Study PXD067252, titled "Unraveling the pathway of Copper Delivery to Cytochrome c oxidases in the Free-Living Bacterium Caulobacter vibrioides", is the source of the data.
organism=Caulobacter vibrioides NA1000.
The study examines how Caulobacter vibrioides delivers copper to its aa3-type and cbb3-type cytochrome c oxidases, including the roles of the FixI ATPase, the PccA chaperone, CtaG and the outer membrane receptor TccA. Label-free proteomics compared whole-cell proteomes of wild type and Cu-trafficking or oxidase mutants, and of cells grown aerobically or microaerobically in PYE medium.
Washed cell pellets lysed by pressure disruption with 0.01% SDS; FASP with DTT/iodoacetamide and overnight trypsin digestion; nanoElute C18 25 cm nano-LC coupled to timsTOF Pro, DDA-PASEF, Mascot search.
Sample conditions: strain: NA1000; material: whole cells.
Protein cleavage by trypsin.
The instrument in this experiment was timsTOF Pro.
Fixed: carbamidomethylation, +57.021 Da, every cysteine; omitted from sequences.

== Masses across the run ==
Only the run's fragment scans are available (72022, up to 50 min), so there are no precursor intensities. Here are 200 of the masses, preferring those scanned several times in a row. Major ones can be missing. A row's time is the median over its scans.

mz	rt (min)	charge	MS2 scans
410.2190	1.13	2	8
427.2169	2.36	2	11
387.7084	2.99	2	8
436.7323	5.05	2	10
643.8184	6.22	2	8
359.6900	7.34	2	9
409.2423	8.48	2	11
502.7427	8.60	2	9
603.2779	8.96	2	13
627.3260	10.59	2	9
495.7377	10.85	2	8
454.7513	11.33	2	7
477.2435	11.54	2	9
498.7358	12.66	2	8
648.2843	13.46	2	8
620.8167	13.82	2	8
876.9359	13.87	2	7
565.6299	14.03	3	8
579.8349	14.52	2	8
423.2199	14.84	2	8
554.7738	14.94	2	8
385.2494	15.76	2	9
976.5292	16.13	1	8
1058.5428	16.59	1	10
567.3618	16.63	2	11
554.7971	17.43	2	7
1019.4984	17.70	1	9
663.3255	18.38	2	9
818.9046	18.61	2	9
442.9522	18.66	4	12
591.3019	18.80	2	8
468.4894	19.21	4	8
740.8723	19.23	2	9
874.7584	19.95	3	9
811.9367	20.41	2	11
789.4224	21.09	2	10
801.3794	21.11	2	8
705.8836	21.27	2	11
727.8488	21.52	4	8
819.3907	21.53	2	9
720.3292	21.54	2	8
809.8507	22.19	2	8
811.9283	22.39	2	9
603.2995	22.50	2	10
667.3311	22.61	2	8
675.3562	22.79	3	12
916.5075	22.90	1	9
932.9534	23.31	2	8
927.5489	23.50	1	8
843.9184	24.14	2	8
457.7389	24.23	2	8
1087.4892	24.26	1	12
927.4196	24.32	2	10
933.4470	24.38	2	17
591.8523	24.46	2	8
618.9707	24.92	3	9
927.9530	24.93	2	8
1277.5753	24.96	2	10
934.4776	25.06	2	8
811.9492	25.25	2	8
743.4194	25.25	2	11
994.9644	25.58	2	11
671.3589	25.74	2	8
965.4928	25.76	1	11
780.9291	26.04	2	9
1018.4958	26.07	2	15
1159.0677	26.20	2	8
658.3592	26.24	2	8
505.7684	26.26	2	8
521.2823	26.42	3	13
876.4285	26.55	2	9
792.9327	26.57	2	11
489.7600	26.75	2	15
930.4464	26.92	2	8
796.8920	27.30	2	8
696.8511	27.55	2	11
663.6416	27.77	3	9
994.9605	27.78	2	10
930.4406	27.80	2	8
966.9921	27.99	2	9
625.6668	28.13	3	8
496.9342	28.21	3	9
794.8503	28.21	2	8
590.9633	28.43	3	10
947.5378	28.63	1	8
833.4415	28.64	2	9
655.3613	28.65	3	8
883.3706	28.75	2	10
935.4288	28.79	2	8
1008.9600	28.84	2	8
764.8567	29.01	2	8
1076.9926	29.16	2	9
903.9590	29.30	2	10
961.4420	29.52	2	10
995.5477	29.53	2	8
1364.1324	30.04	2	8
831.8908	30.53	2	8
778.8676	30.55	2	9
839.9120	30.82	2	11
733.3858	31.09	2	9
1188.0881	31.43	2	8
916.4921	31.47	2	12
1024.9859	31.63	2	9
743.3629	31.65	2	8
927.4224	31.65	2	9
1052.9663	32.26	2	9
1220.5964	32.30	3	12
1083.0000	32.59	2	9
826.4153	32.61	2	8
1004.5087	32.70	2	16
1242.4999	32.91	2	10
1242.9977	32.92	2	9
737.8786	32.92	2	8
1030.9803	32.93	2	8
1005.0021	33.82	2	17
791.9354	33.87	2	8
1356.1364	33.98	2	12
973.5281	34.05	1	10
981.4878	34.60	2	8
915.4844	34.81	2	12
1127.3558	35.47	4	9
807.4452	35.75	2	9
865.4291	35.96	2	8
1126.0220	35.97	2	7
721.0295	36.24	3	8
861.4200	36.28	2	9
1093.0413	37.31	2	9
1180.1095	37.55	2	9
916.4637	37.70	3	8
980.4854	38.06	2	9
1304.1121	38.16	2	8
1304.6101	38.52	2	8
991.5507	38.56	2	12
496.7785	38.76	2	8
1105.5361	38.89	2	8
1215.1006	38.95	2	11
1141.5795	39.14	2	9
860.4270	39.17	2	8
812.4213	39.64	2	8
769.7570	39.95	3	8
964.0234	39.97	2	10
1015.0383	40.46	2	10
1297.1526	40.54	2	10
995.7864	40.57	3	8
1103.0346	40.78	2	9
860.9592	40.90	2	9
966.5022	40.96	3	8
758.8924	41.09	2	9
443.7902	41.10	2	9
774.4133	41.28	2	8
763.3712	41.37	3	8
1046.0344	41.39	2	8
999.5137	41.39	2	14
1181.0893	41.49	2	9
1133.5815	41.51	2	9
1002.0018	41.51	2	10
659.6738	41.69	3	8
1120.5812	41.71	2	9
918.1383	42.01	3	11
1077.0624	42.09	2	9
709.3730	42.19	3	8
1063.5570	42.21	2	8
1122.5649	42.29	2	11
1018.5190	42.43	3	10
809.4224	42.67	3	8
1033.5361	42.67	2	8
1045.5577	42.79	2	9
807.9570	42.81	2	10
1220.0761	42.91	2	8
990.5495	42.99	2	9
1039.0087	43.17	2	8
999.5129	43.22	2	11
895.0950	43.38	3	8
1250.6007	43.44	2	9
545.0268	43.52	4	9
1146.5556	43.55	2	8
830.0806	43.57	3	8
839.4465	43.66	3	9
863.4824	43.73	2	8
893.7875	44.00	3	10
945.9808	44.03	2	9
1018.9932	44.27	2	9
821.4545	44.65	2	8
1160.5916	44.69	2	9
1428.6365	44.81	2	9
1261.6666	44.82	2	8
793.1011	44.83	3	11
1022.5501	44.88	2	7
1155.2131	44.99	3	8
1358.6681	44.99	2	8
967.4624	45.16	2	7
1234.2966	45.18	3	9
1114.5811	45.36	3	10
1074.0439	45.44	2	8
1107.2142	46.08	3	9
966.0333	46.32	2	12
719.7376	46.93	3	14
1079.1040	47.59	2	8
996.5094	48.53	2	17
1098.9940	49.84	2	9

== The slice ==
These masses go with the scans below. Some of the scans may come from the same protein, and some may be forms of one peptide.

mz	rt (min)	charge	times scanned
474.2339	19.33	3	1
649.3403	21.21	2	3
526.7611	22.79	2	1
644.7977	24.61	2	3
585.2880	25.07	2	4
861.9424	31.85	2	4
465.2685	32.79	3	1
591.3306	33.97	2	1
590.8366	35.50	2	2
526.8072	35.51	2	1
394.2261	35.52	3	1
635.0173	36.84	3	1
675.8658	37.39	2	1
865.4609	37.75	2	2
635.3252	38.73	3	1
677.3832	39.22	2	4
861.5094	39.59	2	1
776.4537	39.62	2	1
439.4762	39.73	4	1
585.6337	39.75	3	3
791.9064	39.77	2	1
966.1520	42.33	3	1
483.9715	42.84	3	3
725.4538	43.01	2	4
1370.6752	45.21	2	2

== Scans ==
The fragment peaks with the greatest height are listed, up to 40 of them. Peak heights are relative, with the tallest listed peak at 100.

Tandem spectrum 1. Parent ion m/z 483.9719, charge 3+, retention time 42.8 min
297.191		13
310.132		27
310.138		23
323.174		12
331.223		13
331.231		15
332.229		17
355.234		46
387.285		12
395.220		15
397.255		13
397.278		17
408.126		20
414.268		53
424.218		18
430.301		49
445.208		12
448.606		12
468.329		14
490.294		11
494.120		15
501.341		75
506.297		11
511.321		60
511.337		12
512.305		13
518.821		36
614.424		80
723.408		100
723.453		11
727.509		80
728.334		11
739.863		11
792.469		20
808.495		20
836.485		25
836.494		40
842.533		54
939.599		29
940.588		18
What each peak is: 331.231 is y3 +LAK, 430.301 is y4 +V, 501.341 is y5 +A, 614.424 is y6 +L, 727.509 is y7 +L, 842.533 is y8 +D, 939.599 is y9 +P, 518.821 is y10++ +P, 414.268 is b4, 511.321 is b5 +P, 723.408 is b7 +PD, 836.485 is b8 +L, 808.495 is a8, 310.138 is int. PPD, 355.234 is int. AVLA, 397.278 is int. LLAV
Suggested sequence: KATLPPDLLAVLAK (0.99)

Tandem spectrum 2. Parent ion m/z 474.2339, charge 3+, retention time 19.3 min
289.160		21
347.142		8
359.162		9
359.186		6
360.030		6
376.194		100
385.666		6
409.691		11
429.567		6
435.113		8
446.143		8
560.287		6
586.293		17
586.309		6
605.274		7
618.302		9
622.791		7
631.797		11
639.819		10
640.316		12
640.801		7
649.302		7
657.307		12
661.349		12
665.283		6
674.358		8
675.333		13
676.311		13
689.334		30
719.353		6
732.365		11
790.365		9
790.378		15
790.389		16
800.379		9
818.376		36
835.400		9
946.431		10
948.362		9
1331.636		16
What each peak is: 289.160 is y3 +GGR, 376.194 is y4 +S, 732.365 is y7 +EQV, 639.819 is y11++, 675.333 is y12++ +A, 560.287 is b5, 689.334 is b6 +E, 818.376 is b7 +E, 409.691 is b7++, 946.431 is b8 +Q, 359.162 is y4-NH3, 586.293 is y6-NH3, 1331.636 is y12-H2O, 800.379 is b7-H2O, 790.378 is a7, 640.316 is y11++ iso1
Suggested sequence: AANRFEEQVSGGR (0.99)

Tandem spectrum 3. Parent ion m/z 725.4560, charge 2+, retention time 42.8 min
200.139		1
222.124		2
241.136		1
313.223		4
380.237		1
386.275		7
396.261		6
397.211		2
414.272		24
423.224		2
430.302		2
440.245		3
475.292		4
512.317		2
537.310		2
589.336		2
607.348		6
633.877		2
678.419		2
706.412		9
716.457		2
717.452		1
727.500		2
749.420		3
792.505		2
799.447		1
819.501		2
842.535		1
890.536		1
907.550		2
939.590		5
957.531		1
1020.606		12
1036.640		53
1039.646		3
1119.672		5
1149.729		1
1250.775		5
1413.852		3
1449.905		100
The same neutral mass as scan 1, at another charge and at about the same time. The peaks in common include scan 1's b4, y4, y7, y8 and y9.
What each peak is: 430.302 is y4, 727.500 is y7 +LLA, 842.535 is y8 +D, 939.590 is y9 +P, 1036.640 is y10 +P, 1149.729 is y11 +L, 1250.775 is y12 +T, 200.139 is b2 +KA, 414.272 is b4 +TL, 475.292 is b9++, 1020.606 is b10 +A, 1119.672 is b11 +V, 313.223 is y3-H2O, 396.261 is b4-H2O, 386.275 is a4, 716.457 is parent-H2O++, 1449.905 is parent, 423.224 is int. LPPD, 607.348 is int. PPDLLA
Suggested sequence: KATLPPDLLAVLAK (0.99)

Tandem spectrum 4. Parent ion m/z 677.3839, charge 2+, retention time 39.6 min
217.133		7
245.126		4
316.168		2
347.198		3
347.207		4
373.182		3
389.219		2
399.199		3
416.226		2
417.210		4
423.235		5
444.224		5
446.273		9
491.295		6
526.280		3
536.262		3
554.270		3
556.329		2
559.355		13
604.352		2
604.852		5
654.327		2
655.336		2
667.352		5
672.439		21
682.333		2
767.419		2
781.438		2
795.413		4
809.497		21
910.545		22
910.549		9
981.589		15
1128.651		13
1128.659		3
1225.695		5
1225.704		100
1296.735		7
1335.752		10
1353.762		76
What each peak is: 347.207 is y3 +TAR, 446.273 is y4 +V, 559.355 is y5 +I, 672.439 is y6 +L, 809.497 is y7 +H, 910.545 is y8 +T, 981.589 is y9 +A, 491.295 is y9++, 1128.651 is y10 +F, 1225.704 is y11 +P, 1296.735 is y12 +A, 373.182 is b4, 444.224 is b5 +A, 682.333 is b7 +TH, 795.413 is b8 +L, 604.352 is y11-H2O++, 416.226 is a5, 767.419 is a8, 1353.762 is parent, 217.133 is int. PF-CO, 245.126 is int. PF, 316.168 is int. APF, 417.210 is int. PFAT, 423.235 is int. ATHL, 554.270 is int. PFATH, 667.352 is int. PFATHL
Suggested sequence: GAPFATHLIVTAR (0.99)

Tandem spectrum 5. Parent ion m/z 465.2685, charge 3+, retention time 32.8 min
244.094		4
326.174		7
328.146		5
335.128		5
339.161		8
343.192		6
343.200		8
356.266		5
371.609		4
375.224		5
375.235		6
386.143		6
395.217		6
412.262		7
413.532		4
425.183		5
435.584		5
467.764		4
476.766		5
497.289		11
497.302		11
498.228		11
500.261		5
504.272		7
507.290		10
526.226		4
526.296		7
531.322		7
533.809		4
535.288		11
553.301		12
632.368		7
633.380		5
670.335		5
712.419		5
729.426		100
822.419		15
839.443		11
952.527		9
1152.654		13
What each peak is: 497.289 is y4, 839.443 is y7 +NDL, 952.527 is y8 +L, 476.766 is y8++, 1152.654 is y10 +SL, 633.380 is y11++ +I, 343.200 is y3-NH3, 822.419 is y7-NH3, 467.764 is y8-H2O++
Suggested sequence: GAISLLNDLHKGR (0.90)

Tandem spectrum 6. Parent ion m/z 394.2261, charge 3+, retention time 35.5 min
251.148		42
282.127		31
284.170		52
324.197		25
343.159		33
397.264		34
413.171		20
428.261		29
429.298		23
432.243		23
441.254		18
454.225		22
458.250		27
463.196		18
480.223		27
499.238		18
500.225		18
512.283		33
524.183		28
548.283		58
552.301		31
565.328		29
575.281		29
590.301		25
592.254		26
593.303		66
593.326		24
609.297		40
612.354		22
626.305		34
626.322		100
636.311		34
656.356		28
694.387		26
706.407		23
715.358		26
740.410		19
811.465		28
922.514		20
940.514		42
What each peak is: 284.170 is y2 +HK, 397.264 is y3 +L, 512.283 is y4 +D, 626.322 is y5 +N, 609.297 is y5-NH3, 922.514 is y8-NH3, 343.159 is int. LND, 480.223 is int. NDLH
Suggested sequence: GAISLLNDLHK (0.90)

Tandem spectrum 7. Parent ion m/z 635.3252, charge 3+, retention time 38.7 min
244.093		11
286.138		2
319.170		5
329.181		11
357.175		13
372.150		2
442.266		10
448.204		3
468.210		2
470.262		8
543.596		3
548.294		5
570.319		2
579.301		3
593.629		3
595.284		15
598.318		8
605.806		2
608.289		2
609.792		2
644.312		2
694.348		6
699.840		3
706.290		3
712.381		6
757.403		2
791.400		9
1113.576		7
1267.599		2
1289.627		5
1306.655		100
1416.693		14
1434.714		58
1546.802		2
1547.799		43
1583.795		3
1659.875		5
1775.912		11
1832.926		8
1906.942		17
What each peak is: 319.170 is y3 +SGR, 595.284 is y5 +FE, 694.348 is y6 +V, 791.400 is y7 +P, 1306.655 is y11, 1434.714 is y12 +Q, 1547.799 is y13 +I, 1775.912 is y15 +DL, 1832.926 is y16 +G, 244.093 is b3 +AGD, 357.175 is b4 +L, 470.262 is b5 +I, 598.318 is b6 +Q, 1113.576 is b10, 605.806 is b11++ +P, 1289.627 is y11-NH3, 1416.693 is y12-H2O, 329.181 is a4, 442.266 is a5, 286.138 is int. GDL, 712.381 is int. PDRFPV
Suggested sequence: AGDLIQPDRFPVFESGR (0.99)

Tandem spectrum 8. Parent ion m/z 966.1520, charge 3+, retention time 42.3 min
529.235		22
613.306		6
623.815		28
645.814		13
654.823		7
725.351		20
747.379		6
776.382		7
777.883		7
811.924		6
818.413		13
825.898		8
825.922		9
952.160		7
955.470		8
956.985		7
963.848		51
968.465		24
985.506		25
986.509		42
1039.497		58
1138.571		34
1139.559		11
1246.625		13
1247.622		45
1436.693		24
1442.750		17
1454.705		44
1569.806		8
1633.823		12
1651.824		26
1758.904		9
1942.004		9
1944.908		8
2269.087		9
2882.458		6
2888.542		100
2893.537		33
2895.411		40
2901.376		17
What each peak is: 747.379 is y7, 818.413 is y8 +A, 986.509 is y10 +PA, 1246.625 is y12 +PY, 623.815 is y12++, 1442.750 is y14 +PV, 1758.904 is y17 +STQ, 529.235 is b5, 725.351 is b7 +PV, 968.465 is b9 +GW, 1039.497 is b10 +A, 1138.571 is b11 +V, 613.306 is b12++ +S, 1454.705 is b14 +TQ, 776.382 is b15++ +P, 825.922 is b16++ +V, 654.823 is b13-H2O++, 1436.693 is b14-H2O, 1633.823 is b16-NH3
Suggested sequence: RDDAAPVGWAVSTQPVPYPAAVAAMEAR (0.90)

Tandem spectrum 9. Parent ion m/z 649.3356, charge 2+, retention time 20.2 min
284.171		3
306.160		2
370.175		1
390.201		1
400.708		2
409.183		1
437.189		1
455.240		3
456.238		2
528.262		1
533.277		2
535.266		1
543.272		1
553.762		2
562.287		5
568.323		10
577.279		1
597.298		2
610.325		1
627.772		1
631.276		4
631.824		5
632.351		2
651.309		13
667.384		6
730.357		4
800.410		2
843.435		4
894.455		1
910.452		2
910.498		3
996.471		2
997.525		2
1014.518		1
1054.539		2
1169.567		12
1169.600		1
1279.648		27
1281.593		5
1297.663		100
What each peak is: 284.171 is y2 +HK, 455.240 is y4 +NG, 568.323 is y5 +L, 667.384 is y6 +V, 910.498 is y8 +GW, 997.525 is y9 +S, 1054.539 is y10 +G, 1169.567 is y11 +D, 631.276 is b6, 730.357 is b7 +V, 843.435 is b8 +L, 1014.518 is b10 +NG, 370.175 is b4-H2O, 996.471 is b10-H2O, 1297.663 is parent
Suggested sequence: KDGSGWVLNGHK (0.99)

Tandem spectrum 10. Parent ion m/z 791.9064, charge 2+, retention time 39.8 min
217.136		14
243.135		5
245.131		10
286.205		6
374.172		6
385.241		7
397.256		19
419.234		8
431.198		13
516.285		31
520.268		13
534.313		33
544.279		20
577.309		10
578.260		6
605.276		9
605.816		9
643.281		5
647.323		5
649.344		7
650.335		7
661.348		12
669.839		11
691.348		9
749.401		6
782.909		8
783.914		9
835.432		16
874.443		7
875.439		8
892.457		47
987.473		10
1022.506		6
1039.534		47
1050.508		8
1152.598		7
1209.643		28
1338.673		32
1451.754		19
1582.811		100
What each peak is: 397.256 is y3 +HLK, 534.313 is y4 +H, 649.344 is y5 +D, 835.432 is y7 +SV, 892.457 is y8 +G, 1039.534 is y9 +F, 520.268 is y9++, 1152.598 is y10 +L, 1209.643 is y11 +G, 1338.673 is y12 +E, 669.839 is y12++, 1451.754 is y13 +I, 245.131 is b2 +MI, 374.172 is b3 +E, 431.198 is b4 +G, 544.279 is b5 +L, 691.348 is b6 +F, 874.443 is y8-H2O, 875.439 is y8-NH3, 1022.506 is y9-NH3, 217.136 is a2, 516.285 is a5, 782.909 is parent-H2O++, 243.135 is int. IE
Suggested sequence: MIEGLFGSVDHHLK (0.99)

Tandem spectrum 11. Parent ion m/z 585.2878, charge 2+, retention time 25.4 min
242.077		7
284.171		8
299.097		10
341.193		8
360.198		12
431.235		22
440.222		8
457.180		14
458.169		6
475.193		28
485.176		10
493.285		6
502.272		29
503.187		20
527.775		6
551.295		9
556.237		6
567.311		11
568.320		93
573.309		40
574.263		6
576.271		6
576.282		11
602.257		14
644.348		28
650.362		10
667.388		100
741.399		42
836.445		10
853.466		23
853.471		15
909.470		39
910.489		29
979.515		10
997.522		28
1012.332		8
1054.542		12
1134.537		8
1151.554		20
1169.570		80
Against scan 9, the neutral mass is about 128.10 Da lighter. Shared peaks include scan 9's y2, y5, y6, y8, y9 and y10. Shifted by that mass: scan 9's b6 to 503.187 (b5 here), b7 to 602.257 (b6 here).
What each peak is: 284.171 is y2 +HK, 341.193 is y3 +G, 568.320 is y5 +LN, 667.388 is y6 +V, 853.466 is y7 +W, 910.489 is y8 +G, 997.522 is y9 +S, 1054.542 is y10 +G, 527.775 is y10++, 503.187 is b5, 602.257 is b6 +V, 551.295 is y5-NH3, 650.362 is y6-NH3, 836.445 is y7-NH3, 979.515 is y9-H2O, 242.077 is b3-H2O, 299.097 is b4-H2O, 485.176 is b5-H2O, 475.193 is a5, 574.263 is a6, 576.282 is parent-H2O++, 1169.570 is parent
Suggested sequence: DGSGWVLNGHK (0.99)

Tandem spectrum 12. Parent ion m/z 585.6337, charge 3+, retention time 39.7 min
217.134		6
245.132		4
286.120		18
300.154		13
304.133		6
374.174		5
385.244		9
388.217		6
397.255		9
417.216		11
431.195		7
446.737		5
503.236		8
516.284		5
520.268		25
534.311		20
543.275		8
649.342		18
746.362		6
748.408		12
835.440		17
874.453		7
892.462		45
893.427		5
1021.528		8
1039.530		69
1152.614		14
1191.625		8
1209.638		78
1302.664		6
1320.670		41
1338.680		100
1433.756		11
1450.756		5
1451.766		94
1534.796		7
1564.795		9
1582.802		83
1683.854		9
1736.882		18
Compared with scan 10, the neutral mass is about 172.08 Da heavier. The peaks in common include scan 10's y7, y8, y9, y9++, y10, y11, y12 and y13. Moved by the same mass: scan 10's b2 to 417.216 (b4 here).
What each peak is: 397.255 is y3 +HLK, 534.311 is y4 +H, 649.342 is y5 +D, 748.408 is y6 +V, 835.440 is y7 +S, 892.462 is y8 +G, 446.737 is y8++, 1039.530 is y9 +F, 520.268 is y9++, 1152.614 is y10 +L, 1209.638 is y11 +G, 1338.680 is y12 +E, 1451.766 is y13 +I, 1582.802 is y14 +M, 1683.854 is y15 +T, 304.133 is b3 +ATM, 417.216 is b4 +I, 874.453 is y8-H2O, 1021.528 is y9-H2O, 1191.625 is y11-H2O, 1320.670 is y12-H2O, 1433.756 is y13-H2O, 1564.795 is y14-H2O, 286.120 is b3-H2O, 217.134 is int. MI-CO, 245.132 is int. MI, 300.154 is int. IEG, 374.174 is int. MIE, 431.195 is int. MIEG, 503.236 is int. DHHL
Suggested sequence: ATMIEGLFGSVDHHLK (0.99)

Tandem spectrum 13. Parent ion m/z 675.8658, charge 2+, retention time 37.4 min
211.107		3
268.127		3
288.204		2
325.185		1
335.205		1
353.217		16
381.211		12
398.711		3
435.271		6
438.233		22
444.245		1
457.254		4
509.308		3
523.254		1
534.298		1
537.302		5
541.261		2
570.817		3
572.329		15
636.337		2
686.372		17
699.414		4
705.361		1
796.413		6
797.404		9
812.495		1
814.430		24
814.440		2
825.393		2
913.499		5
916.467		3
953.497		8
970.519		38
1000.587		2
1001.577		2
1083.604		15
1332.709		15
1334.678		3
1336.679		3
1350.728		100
What each peak is: none made
Suggested sequence: no confident match

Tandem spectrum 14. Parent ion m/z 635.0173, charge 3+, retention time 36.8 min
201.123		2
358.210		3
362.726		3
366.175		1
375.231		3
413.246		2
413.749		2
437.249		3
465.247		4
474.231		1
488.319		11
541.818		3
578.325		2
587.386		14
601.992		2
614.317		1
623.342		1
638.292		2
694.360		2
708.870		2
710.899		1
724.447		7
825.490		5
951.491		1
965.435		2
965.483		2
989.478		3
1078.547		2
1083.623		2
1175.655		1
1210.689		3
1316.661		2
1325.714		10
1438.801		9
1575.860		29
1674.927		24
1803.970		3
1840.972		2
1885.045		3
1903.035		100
What each peak is: 375.231 is y3 +TVR, 488.319 is y4 +L, 587.386 is y5 +V, 724.447 is y6 +H, 362.726 is y6++, 825.490 is y7 +T, 413.246 is y7++, 541.818 is y10++ +SGL, 1210.689 is y11 +Q, 1325.714 is y12 +D, 1438.801 is y13 +L, 1575.860 is y14 +H, 1674.927 is y15 +V, 1803.970 is y16 +E, 601.992 is y16+++, 465.247 is b4, 578.325 is b5 +L, 1078.547 is b10, 1316.661 is b12 +TH, 358.210 is y3-NH3, 710.899 is y13-H2O++, 474.231 is b9-H2O++, 201.123 is a2, 437.249 is a4, 1903.035 is parent, 366.175 is int. EVH
Suggested sequence: VEVHLDQSGLTHVLTVR (0.99)

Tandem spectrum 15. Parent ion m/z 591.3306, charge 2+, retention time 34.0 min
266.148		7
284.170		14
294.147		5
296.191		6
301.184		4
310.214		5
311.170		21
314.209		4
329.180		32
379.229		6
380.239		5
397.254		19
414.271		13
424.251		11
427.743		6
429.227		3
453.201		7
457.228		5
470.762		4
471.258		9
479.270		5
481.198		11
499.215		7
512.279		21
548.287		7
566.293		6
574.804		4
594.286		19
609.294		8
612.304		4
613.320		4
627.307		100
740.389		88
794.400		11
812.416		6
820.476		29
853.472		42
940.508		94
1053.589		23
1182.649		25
Against scan 6, this peptide measures about 0.99 Da heavier. The peaks in common include that scan's y2, y3 and y4. Moved by the same mass: scan 6's y5 to 627.307.
What each peak is: 284.170 is y2 +HK, 397.254 is y3 +L, 512.279 is y4 +D, 627.307 is y5 +N[Deamidated], 740.389 is y6 +L, 853.472 is y7 +L, 940.508 is y8 +S, 1053.589 is y9 +I, 329.180 is b4, 609.294 is y5-H2O, 311.170 is b4-H2O, 424.251 is b5-H2O, 301.184 is a4, 457.228 is int. LLN[Deamidated]D, 481.198 is int. N[Deamidated]DLH
Suggested sequence: GAISLLN[Deamidated]DLHK (0.99)

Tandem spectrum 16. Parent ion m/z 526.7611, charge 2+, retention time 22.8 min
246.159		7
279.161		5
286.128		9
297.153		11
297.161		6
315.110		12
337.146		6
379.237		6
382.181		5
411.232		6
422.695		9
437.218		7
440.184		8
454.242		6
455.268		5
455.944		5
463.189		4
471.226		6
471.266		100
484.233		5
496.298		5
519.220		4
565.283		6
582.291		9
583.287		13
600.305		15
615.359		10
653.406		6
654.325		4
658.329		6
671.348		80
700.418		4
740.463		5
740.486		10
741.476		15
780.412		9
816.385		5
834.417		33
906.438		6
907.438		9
What each peak is: 246.159 is y2 +AR, 471.266 is y4 +PQ, 600.305 is y5 +E, 671.348 is y6 +A, 834.417 is y7 +Y, 382.181 is b3 +FAY, 454.242 is y4-NH3, 582.291 is y5-H2O, 583.287 is y5-NH3, 654.325 is y6-NH3, 816.385 is y7-H2O
Suggested sequence: FAYAEPQAR (0.99)

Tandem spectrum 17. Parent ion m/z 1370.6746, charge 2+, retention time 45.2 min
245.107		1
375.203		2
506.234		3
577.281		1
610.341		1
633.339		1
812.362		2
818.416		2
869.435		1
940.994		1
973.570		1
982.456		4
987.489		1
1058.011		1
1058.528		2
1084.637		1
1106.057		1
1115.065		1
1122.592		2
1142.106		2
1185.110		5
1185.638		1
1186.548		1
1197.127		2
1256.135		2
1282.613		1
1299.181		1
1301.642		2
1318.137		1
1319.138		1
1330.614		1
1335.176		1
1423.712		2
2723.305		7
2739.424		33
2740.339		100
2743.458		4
Compared with scan 8, this peptide measures about 156.10 Da lighter. Recurring here: scan 8's y8. Shifted by that mass: that scan's b9 to 812.362 (b8 here), b11 to 982.456 (b10 here).
What each peak is: 375.203 is y3 +EAR, 506.234 is y4 +M, 577.281 is y5 +A, 818.416 is y8 +AVA, 812.362 is b8, 982.456 is b10 +AV, 2740.339 is parent
Suggested sequence: DDAAPVGWAVSTQPVPYPAAVAAMEAR (0.60); else another sequence or form (0.40)

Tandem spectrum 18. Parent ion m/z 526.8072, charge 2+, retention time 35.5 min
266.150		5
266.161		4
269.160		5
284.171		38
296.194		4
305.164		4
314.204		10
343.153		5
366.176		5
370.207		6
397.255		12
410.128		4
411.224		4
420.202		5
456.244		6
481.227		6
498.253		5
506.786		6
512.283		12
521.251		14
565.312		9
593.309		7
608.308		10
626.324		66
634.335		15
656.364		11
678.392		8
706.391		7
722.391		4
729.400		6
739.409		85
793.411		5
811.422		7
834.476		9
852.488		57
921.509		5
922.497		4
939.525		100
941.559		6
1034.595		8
Relative to scan 6, this peptide measures about 128.06 Da lighter. Recurring here: that scan's y2, y3, y4 and y5.
What each peak is: 284.171 is y2 +HK, 397.255 is y3 +L, 512.283 is y4 +D, 626.324 is y5 +N, 739.409 is y6 +L, 370.207 is y6++, 852.488 is y7 +L, 939.525 is y8 +S, 314.204 is b3 +ISL, 656.364 is b6 +LND, 266.161 is y2-H2O, 608.308 is y5-H2O, 722.391 is y6-NH3, 834.476 is y7-H2O, 921.509 is y8-H2O, 922.497 is y8-NH3, 296.194 is b3-H2O, 366.176 is int. DLH, 456.244 is int. LLND
Suggested sequence: ISLLNDLHK (0.99)

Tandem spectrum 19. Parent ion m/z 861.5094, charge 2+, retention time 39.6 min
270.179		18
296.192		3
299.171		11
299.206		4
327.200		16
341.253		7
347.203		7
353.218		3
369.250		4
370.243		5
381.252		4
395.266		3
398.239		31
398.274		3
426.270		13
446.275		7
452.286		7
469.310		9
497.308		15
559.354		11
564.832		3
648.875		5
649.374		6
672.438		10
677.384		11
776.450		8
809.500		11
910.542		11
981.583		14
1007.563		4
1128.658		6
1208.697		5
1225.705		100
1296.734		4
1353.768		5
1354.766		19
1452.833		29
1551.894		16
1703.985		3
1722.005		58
Against scan 4, the neutral mass is about 368.25 Da heavier. Shared peaks include that scan's y5, y6, y7, y8, y9, y10, y11 and y12.
What each peak is: 347.203 is y3 +TAR, 446.275 is y4 +V, 559.354 is y5 +I, 672.438 is y6 +L, 809.500 is y7 +H, 910.542 is y8 +T, 981.583 is y9 +A, 1128.658 is y10 +F, 564.832 is y10++, 1225.705 is y11 +P, 1296.734 is y12 +A, 648.875 is y12++, 1353.768 is y13 +G, 677.384 is y13++, 1452.833 is y14 +V, 1551.894 is y15 +V, 776.450 is y15++, 270.179 is b3 +AVV, 369.250 is b4 +V, 426.270 is b5 +G, 497.308 is b6 +A, 341.253 is a4, 398.274 is a5, 469.310 is a6, 1722.005 is parent, 327.200 is int. VVGA, 649.374 is y12++ iso1
Suggested sequence: AVVVGAPFATHLIVTAR (0.99)

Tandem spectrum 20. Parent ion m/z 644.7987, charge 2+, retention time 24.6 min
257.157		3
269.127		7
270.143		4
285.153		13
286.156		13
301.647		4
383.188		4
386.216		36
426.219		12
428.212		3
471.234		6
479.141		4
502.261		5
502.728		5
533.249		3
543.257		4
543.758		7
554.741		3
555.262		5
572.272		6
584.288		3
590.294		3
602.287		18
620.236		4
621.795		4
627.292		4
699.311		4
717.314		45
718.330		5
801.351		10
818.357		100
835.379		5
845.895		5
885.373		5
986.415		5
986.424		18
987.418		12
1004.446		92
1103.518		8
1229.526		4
What each peak is: 386.216 is y3 +PNR, 602.287 is y5 +TD, 301.647 is y5++, 717.314 is y6 +D, 818.357 is y7 +T, 1004.446 is y8 +W, 502.728 is y8++, 1103.518 is y9 +V, 285.153 is b3 +ANV, 471.234 is b4 +W, 572.272 is b5 +T, 584.288 is y5-H2O, 699.311 is y6-H2O, 801.351 is y7-NH3, 986.424 is y8-H2O, 987.418 is y8-NH3, 543.257 is y9-H2O++, 555.262 is b5-NH3, 885.373 is b8-H2O, 257.157 is a3, 286.156 is int. VW
Suggested sequence: ANVWTDTDPNR (0.99)

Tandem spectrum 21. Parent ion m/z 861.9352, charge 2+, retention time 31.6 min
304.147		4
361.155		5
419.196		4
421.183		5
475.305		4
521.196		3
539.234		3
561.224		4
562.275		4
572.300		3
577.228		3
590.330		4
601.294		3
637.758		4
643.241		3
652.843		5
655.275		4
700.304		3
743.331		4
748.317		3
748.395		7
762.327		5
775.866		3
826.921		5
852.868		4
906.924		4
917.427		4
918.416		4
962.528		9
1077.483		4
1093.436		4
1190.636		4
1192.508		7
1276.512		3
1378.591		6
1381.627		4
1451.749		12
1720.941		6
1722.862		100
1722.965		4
What each peak is: 475.305 is y4, 590.330 is y5 +D, 748.395 is y7 +SA, 962.528 is y9 +TL, 1190.636 is y11 +DI, 652.843 is y12++ +N, 1451.749 is y13 +F, 419.196 is b4, 743.331 is b7-H2O, 1722.862 is parent
Suggested sequence: AEAFNDITLSADKATR (0.90)

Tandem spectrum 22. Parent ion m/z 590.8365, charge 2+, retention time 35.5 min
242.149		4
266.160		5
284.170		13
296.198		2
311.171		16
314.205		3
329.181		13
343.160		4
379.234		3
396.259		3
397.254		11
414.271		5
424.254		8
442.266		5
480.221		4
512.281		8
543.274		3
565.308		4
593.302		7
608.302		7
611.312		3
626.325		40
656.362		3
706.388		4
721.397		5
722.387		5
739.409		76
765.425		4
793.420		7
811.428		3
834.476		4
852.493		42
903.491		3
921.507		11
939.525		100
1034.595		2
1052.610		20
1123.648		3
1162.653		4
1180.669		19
Same neutral mass as scan 6, in a different charge state and at about the same time. The peaks in common include scan 6's y2, y3, y4 and y5.
What each peak is: 284.170 is y2 +HK, 397.254 is y3 +L, 512.281 is y4 +D, 626.325 is y5 +N, 739.409 is y6 +L, 852.493 is y7 +L, 939.525 is y8 +S, 1052.610 is y9 +I, 1123.648 is y10 +A, 242.149 is b3 +GAI, 329.181 is b4 +S, 442.266 is b5 +L, 266.160 is y2-H2O, 721.397 is y6-H2O, 722.387 is y6-NH3, 834.476 is y7-H2O, 921.507 is y8-H2O, 1034.595 is y9-H2O, 311.171 is b4-H2O, 424.254 is b5-H2O, 414.271 is a5, 1180.669 is parent, 296.198 is int. ISL-H2O, 314.205 is int. ISL, 343.160 is int. LND, 480.221 is int. NDLH
Suggested sequence: GAISLLNDLHK (0.99)

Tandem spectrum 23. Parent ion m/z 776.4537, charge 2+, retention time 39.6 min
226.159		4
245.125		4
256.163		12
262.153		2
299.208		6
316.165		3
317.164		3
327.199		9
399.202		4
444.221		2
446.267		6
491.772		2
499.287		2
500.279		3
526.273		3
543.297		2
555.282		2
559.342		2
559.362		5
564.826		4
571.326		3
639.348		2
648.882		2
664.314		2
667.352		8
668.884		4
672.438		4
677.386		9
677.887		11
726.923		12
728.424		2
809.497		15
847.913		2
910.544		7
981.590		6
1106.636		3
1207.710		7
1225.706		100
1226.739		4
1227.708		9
Compared with scan 19, this peptide measures about 170.11 Da lighter. Shared peaks include scan 19's y6, y7, y8, y9, y10++, y11, y12++ and y13++. Moved by the same mass: scan 19's b5 to 256.163 (b3 here), b6 to 327.199 (b4 here).
What each peak is: 446.267 is y4, 559.362 is y5 +I, 672.438 is y6 +L, 809.497 is y7 +H, 910.544 is y8 +T, 981.590 is y9 +A, 564.826 is y10++ +F, 1225.706 is y11 +P, 648.882 is y12++ +A, 677.386 is y13++ +G, 726.923 is y14++ +V, 256.163 is b3 +VVG, 327.199 is b4 +A, 571.326 is b6 +PF, 1106.636 is b11, 1207.710 is y11-H2O, 668.884 is y13-NH3++, 299.208 is a4, 316.165 is int. APF, 667.352 is int. PFATHL, 677.887 is y13++ iso1
Suggested sequence: VVGAPFATHLIVTAR (0.99)

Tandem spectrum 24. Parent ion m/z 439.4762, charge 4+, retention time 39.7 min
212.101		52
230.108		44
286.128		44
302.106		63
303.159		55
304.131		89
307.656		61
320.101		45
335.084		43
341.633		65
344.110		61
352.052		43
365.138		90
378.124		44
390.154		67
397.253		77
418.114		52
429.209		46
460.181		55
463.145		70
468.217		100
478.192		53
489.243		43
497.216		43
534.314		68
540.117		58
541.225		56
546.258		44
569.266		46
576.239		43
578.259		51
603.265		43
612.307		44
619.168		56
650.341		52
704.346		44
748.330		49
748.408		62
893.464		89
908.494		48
Same neutral mass as scan 12, in a different charge state and at about the same time. The peaks in common include scan 12's b3, y3, y4 and y6.
What each peak is: 397.253 is y3 +HLK, 534.314 is y4 +H, 748.408 is y6 +VD, 304.131 is b3 +ATM, 546.258 is b5 +IE
Suggested sequence: ATMIEGLFGSVDHHLK (0.90)

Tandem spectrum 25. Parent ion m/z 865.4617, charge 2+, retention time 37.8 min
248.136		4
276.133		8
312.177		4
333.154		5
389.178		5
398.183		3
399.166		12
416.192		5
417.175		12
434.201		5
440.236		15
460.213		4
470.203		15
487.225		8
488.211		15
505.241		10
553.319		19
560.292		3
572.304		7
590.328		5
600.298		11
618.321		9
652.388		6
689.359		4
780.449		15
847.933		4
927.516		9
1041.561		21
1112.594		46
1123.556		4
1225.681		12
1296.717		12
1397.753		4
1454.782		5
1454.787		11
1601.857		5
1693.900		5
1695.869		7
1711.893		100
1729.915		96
What each peak is: 312.177 is y2 +HR, 440.236 is y3 +Q, 553.319 is y4 +L, 652.388 is y5 +V, 780.449 is y6 +Q, 927.516 is y7 +F, 1041.561 is y8 +N, 1112.594 is y9 +A, 1225.681 is y10 +I, 1296.717 is y11 +A, 1397.753 is y12 +T, 1454.787 is y13 +G, 1601.857 is y14 +F, 276.133 is b2 +QF, 333.154 is b3 +G, 434.201 is b4 +T, 505.241 is b5 +A, 618.321 is b6 +I, 689.359 is b7 +A, 416.192 is b4-H2O, 417.175 is b4-NH3, 487.225 is b5-H2O, 488.211 is b5-NH3, 248.136 is a2, 590.328 is a6, 1729.915 is parent
Suggested sequence: QFGTAIANFQVLQHR (0.99)

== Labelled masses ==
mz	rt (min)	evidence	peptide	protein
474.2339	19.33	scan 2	AANRFEEQVSGGR	tolQ
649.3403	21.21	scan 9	KDGSGWVLNGHK	Acyl-CoA dehydrogenase, short-chain specific (A0A0H3C7X5)
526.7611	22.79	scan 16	FAYAEPQAR	Acyl-CoA dehydrogenase, short-chain specific (A0A0H3C7X5)
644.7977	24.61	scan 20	ANVWTDTDPNR	Glutamate--cysteine ligase (A0A0H3CDJ0)
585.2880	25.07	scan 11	DGSGWVLNGHK	Acyl-CoA dehydrogenase, short-chain specific (A0A0H3C7X5)
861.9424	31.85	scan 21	AEAFNDITLSADKATR	GAF domain-containing protein (A0A0H3CA94)
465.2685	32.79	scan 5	GAISLLNDLHKGR	PepSY-associated transmembrane protein (A0A0H3CCE6)
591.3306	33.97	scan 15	GAISLLN[Deamidated]DLHK	PepSY-associated transmembrane protein (A0A0H3CCE6)
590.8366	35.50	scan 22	GAISLLNDLHK	PepSY-associated transmembrane protein (A0A0H3CCE6)
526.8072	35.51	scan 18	ISLLNDLHK	PepSY-associated transmembrane protein (A0A0H3CCE6)
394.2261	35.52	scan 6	GAISLLNDLHK	PepSY-associated transmembrane protein (A0A0H3CCE6)
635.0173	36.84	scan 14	VEVHLDQSGLTHVLTVR	narX
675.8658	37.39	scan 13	no label	-
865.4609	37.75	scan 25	QFGTAIANFQVLQHR	Acyl-CoA dehydrogenase, short-chain specific (A0A0H3C7X5)
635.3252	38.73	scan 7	AGDLIQPDRFPVFESGR	lipB
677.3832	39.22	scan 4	GAPFATHLIVTAR	Acyl-CoA dehydrogenase, short-chain specific (A0A0H3C7X5)
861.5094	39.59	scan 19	AVVVGAPFATHLIVTAR	Acyl-CoA dehydrogenase, short-chain specific (A0A0H3C7X5)
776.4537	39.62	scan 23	VVGAPFATHLIVTAR	Acyl-CoA dehydrogenase, short-chain specific (A0A0H3C7X5)
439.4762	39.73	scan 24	ATMIEGLFGSVDHHLK	Acyl-CoA dehydrogenase, short-chain specific (A0A0H3C7X5)
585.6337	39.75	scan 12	ATMIEGLFGSVDHHLK	Acyl-CoA dehydrogenase, short-chain specific (A0A0H3C7X5)
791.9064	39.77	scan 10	MIEGLFGSVDHHLK	Acyl-CoA dehydrogenase, short-chain specific (A0A0H3C7X5)
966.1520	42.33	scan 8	RDDAAPVGWAVSTQPVPYPAAVAAMEAR	lipB
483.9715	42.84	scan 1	KATLPPDLLAVLAK	PepSY-associated transmembrane protein (A0A0H3CCE6)
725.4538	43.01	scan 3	KATLPPDLLAVLAK	PepSY-associated transmembrane protein (A0A0H3CCE6)
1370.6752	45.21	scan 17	DDAAPVGWAVSTQPVPYPAAVAAMEAR (uncertain)	lipB, if the peptide is right

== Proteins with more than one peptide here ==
- Scans 1, 3, 5, 6, 15, 18 and 22: 4 peptides of PepSY-associated transmembrane protein (CCNA_03155, A0A0H3CCE6). These scans cover residues 58-71 and 138-150 of its 209 residues.
- Scans 4, 9, 10, 11, 12, 16, 19, 23, 24 and 25: 9 peptides of Acyl-CoA dehydrogenase, short-chain specific (CCNA_01369, A0A0H3C7X5). These scans cover residues 123-131, 143-171, 266-280 and 353-368 of its 379 residues.
- Scans 7 and 8: 2 peptides of Octanoyltransferase (lipB, Q9A6B8). These scans cover residues 3-30 and 60-76 of its 226 residues. Scan 17 may belong here too.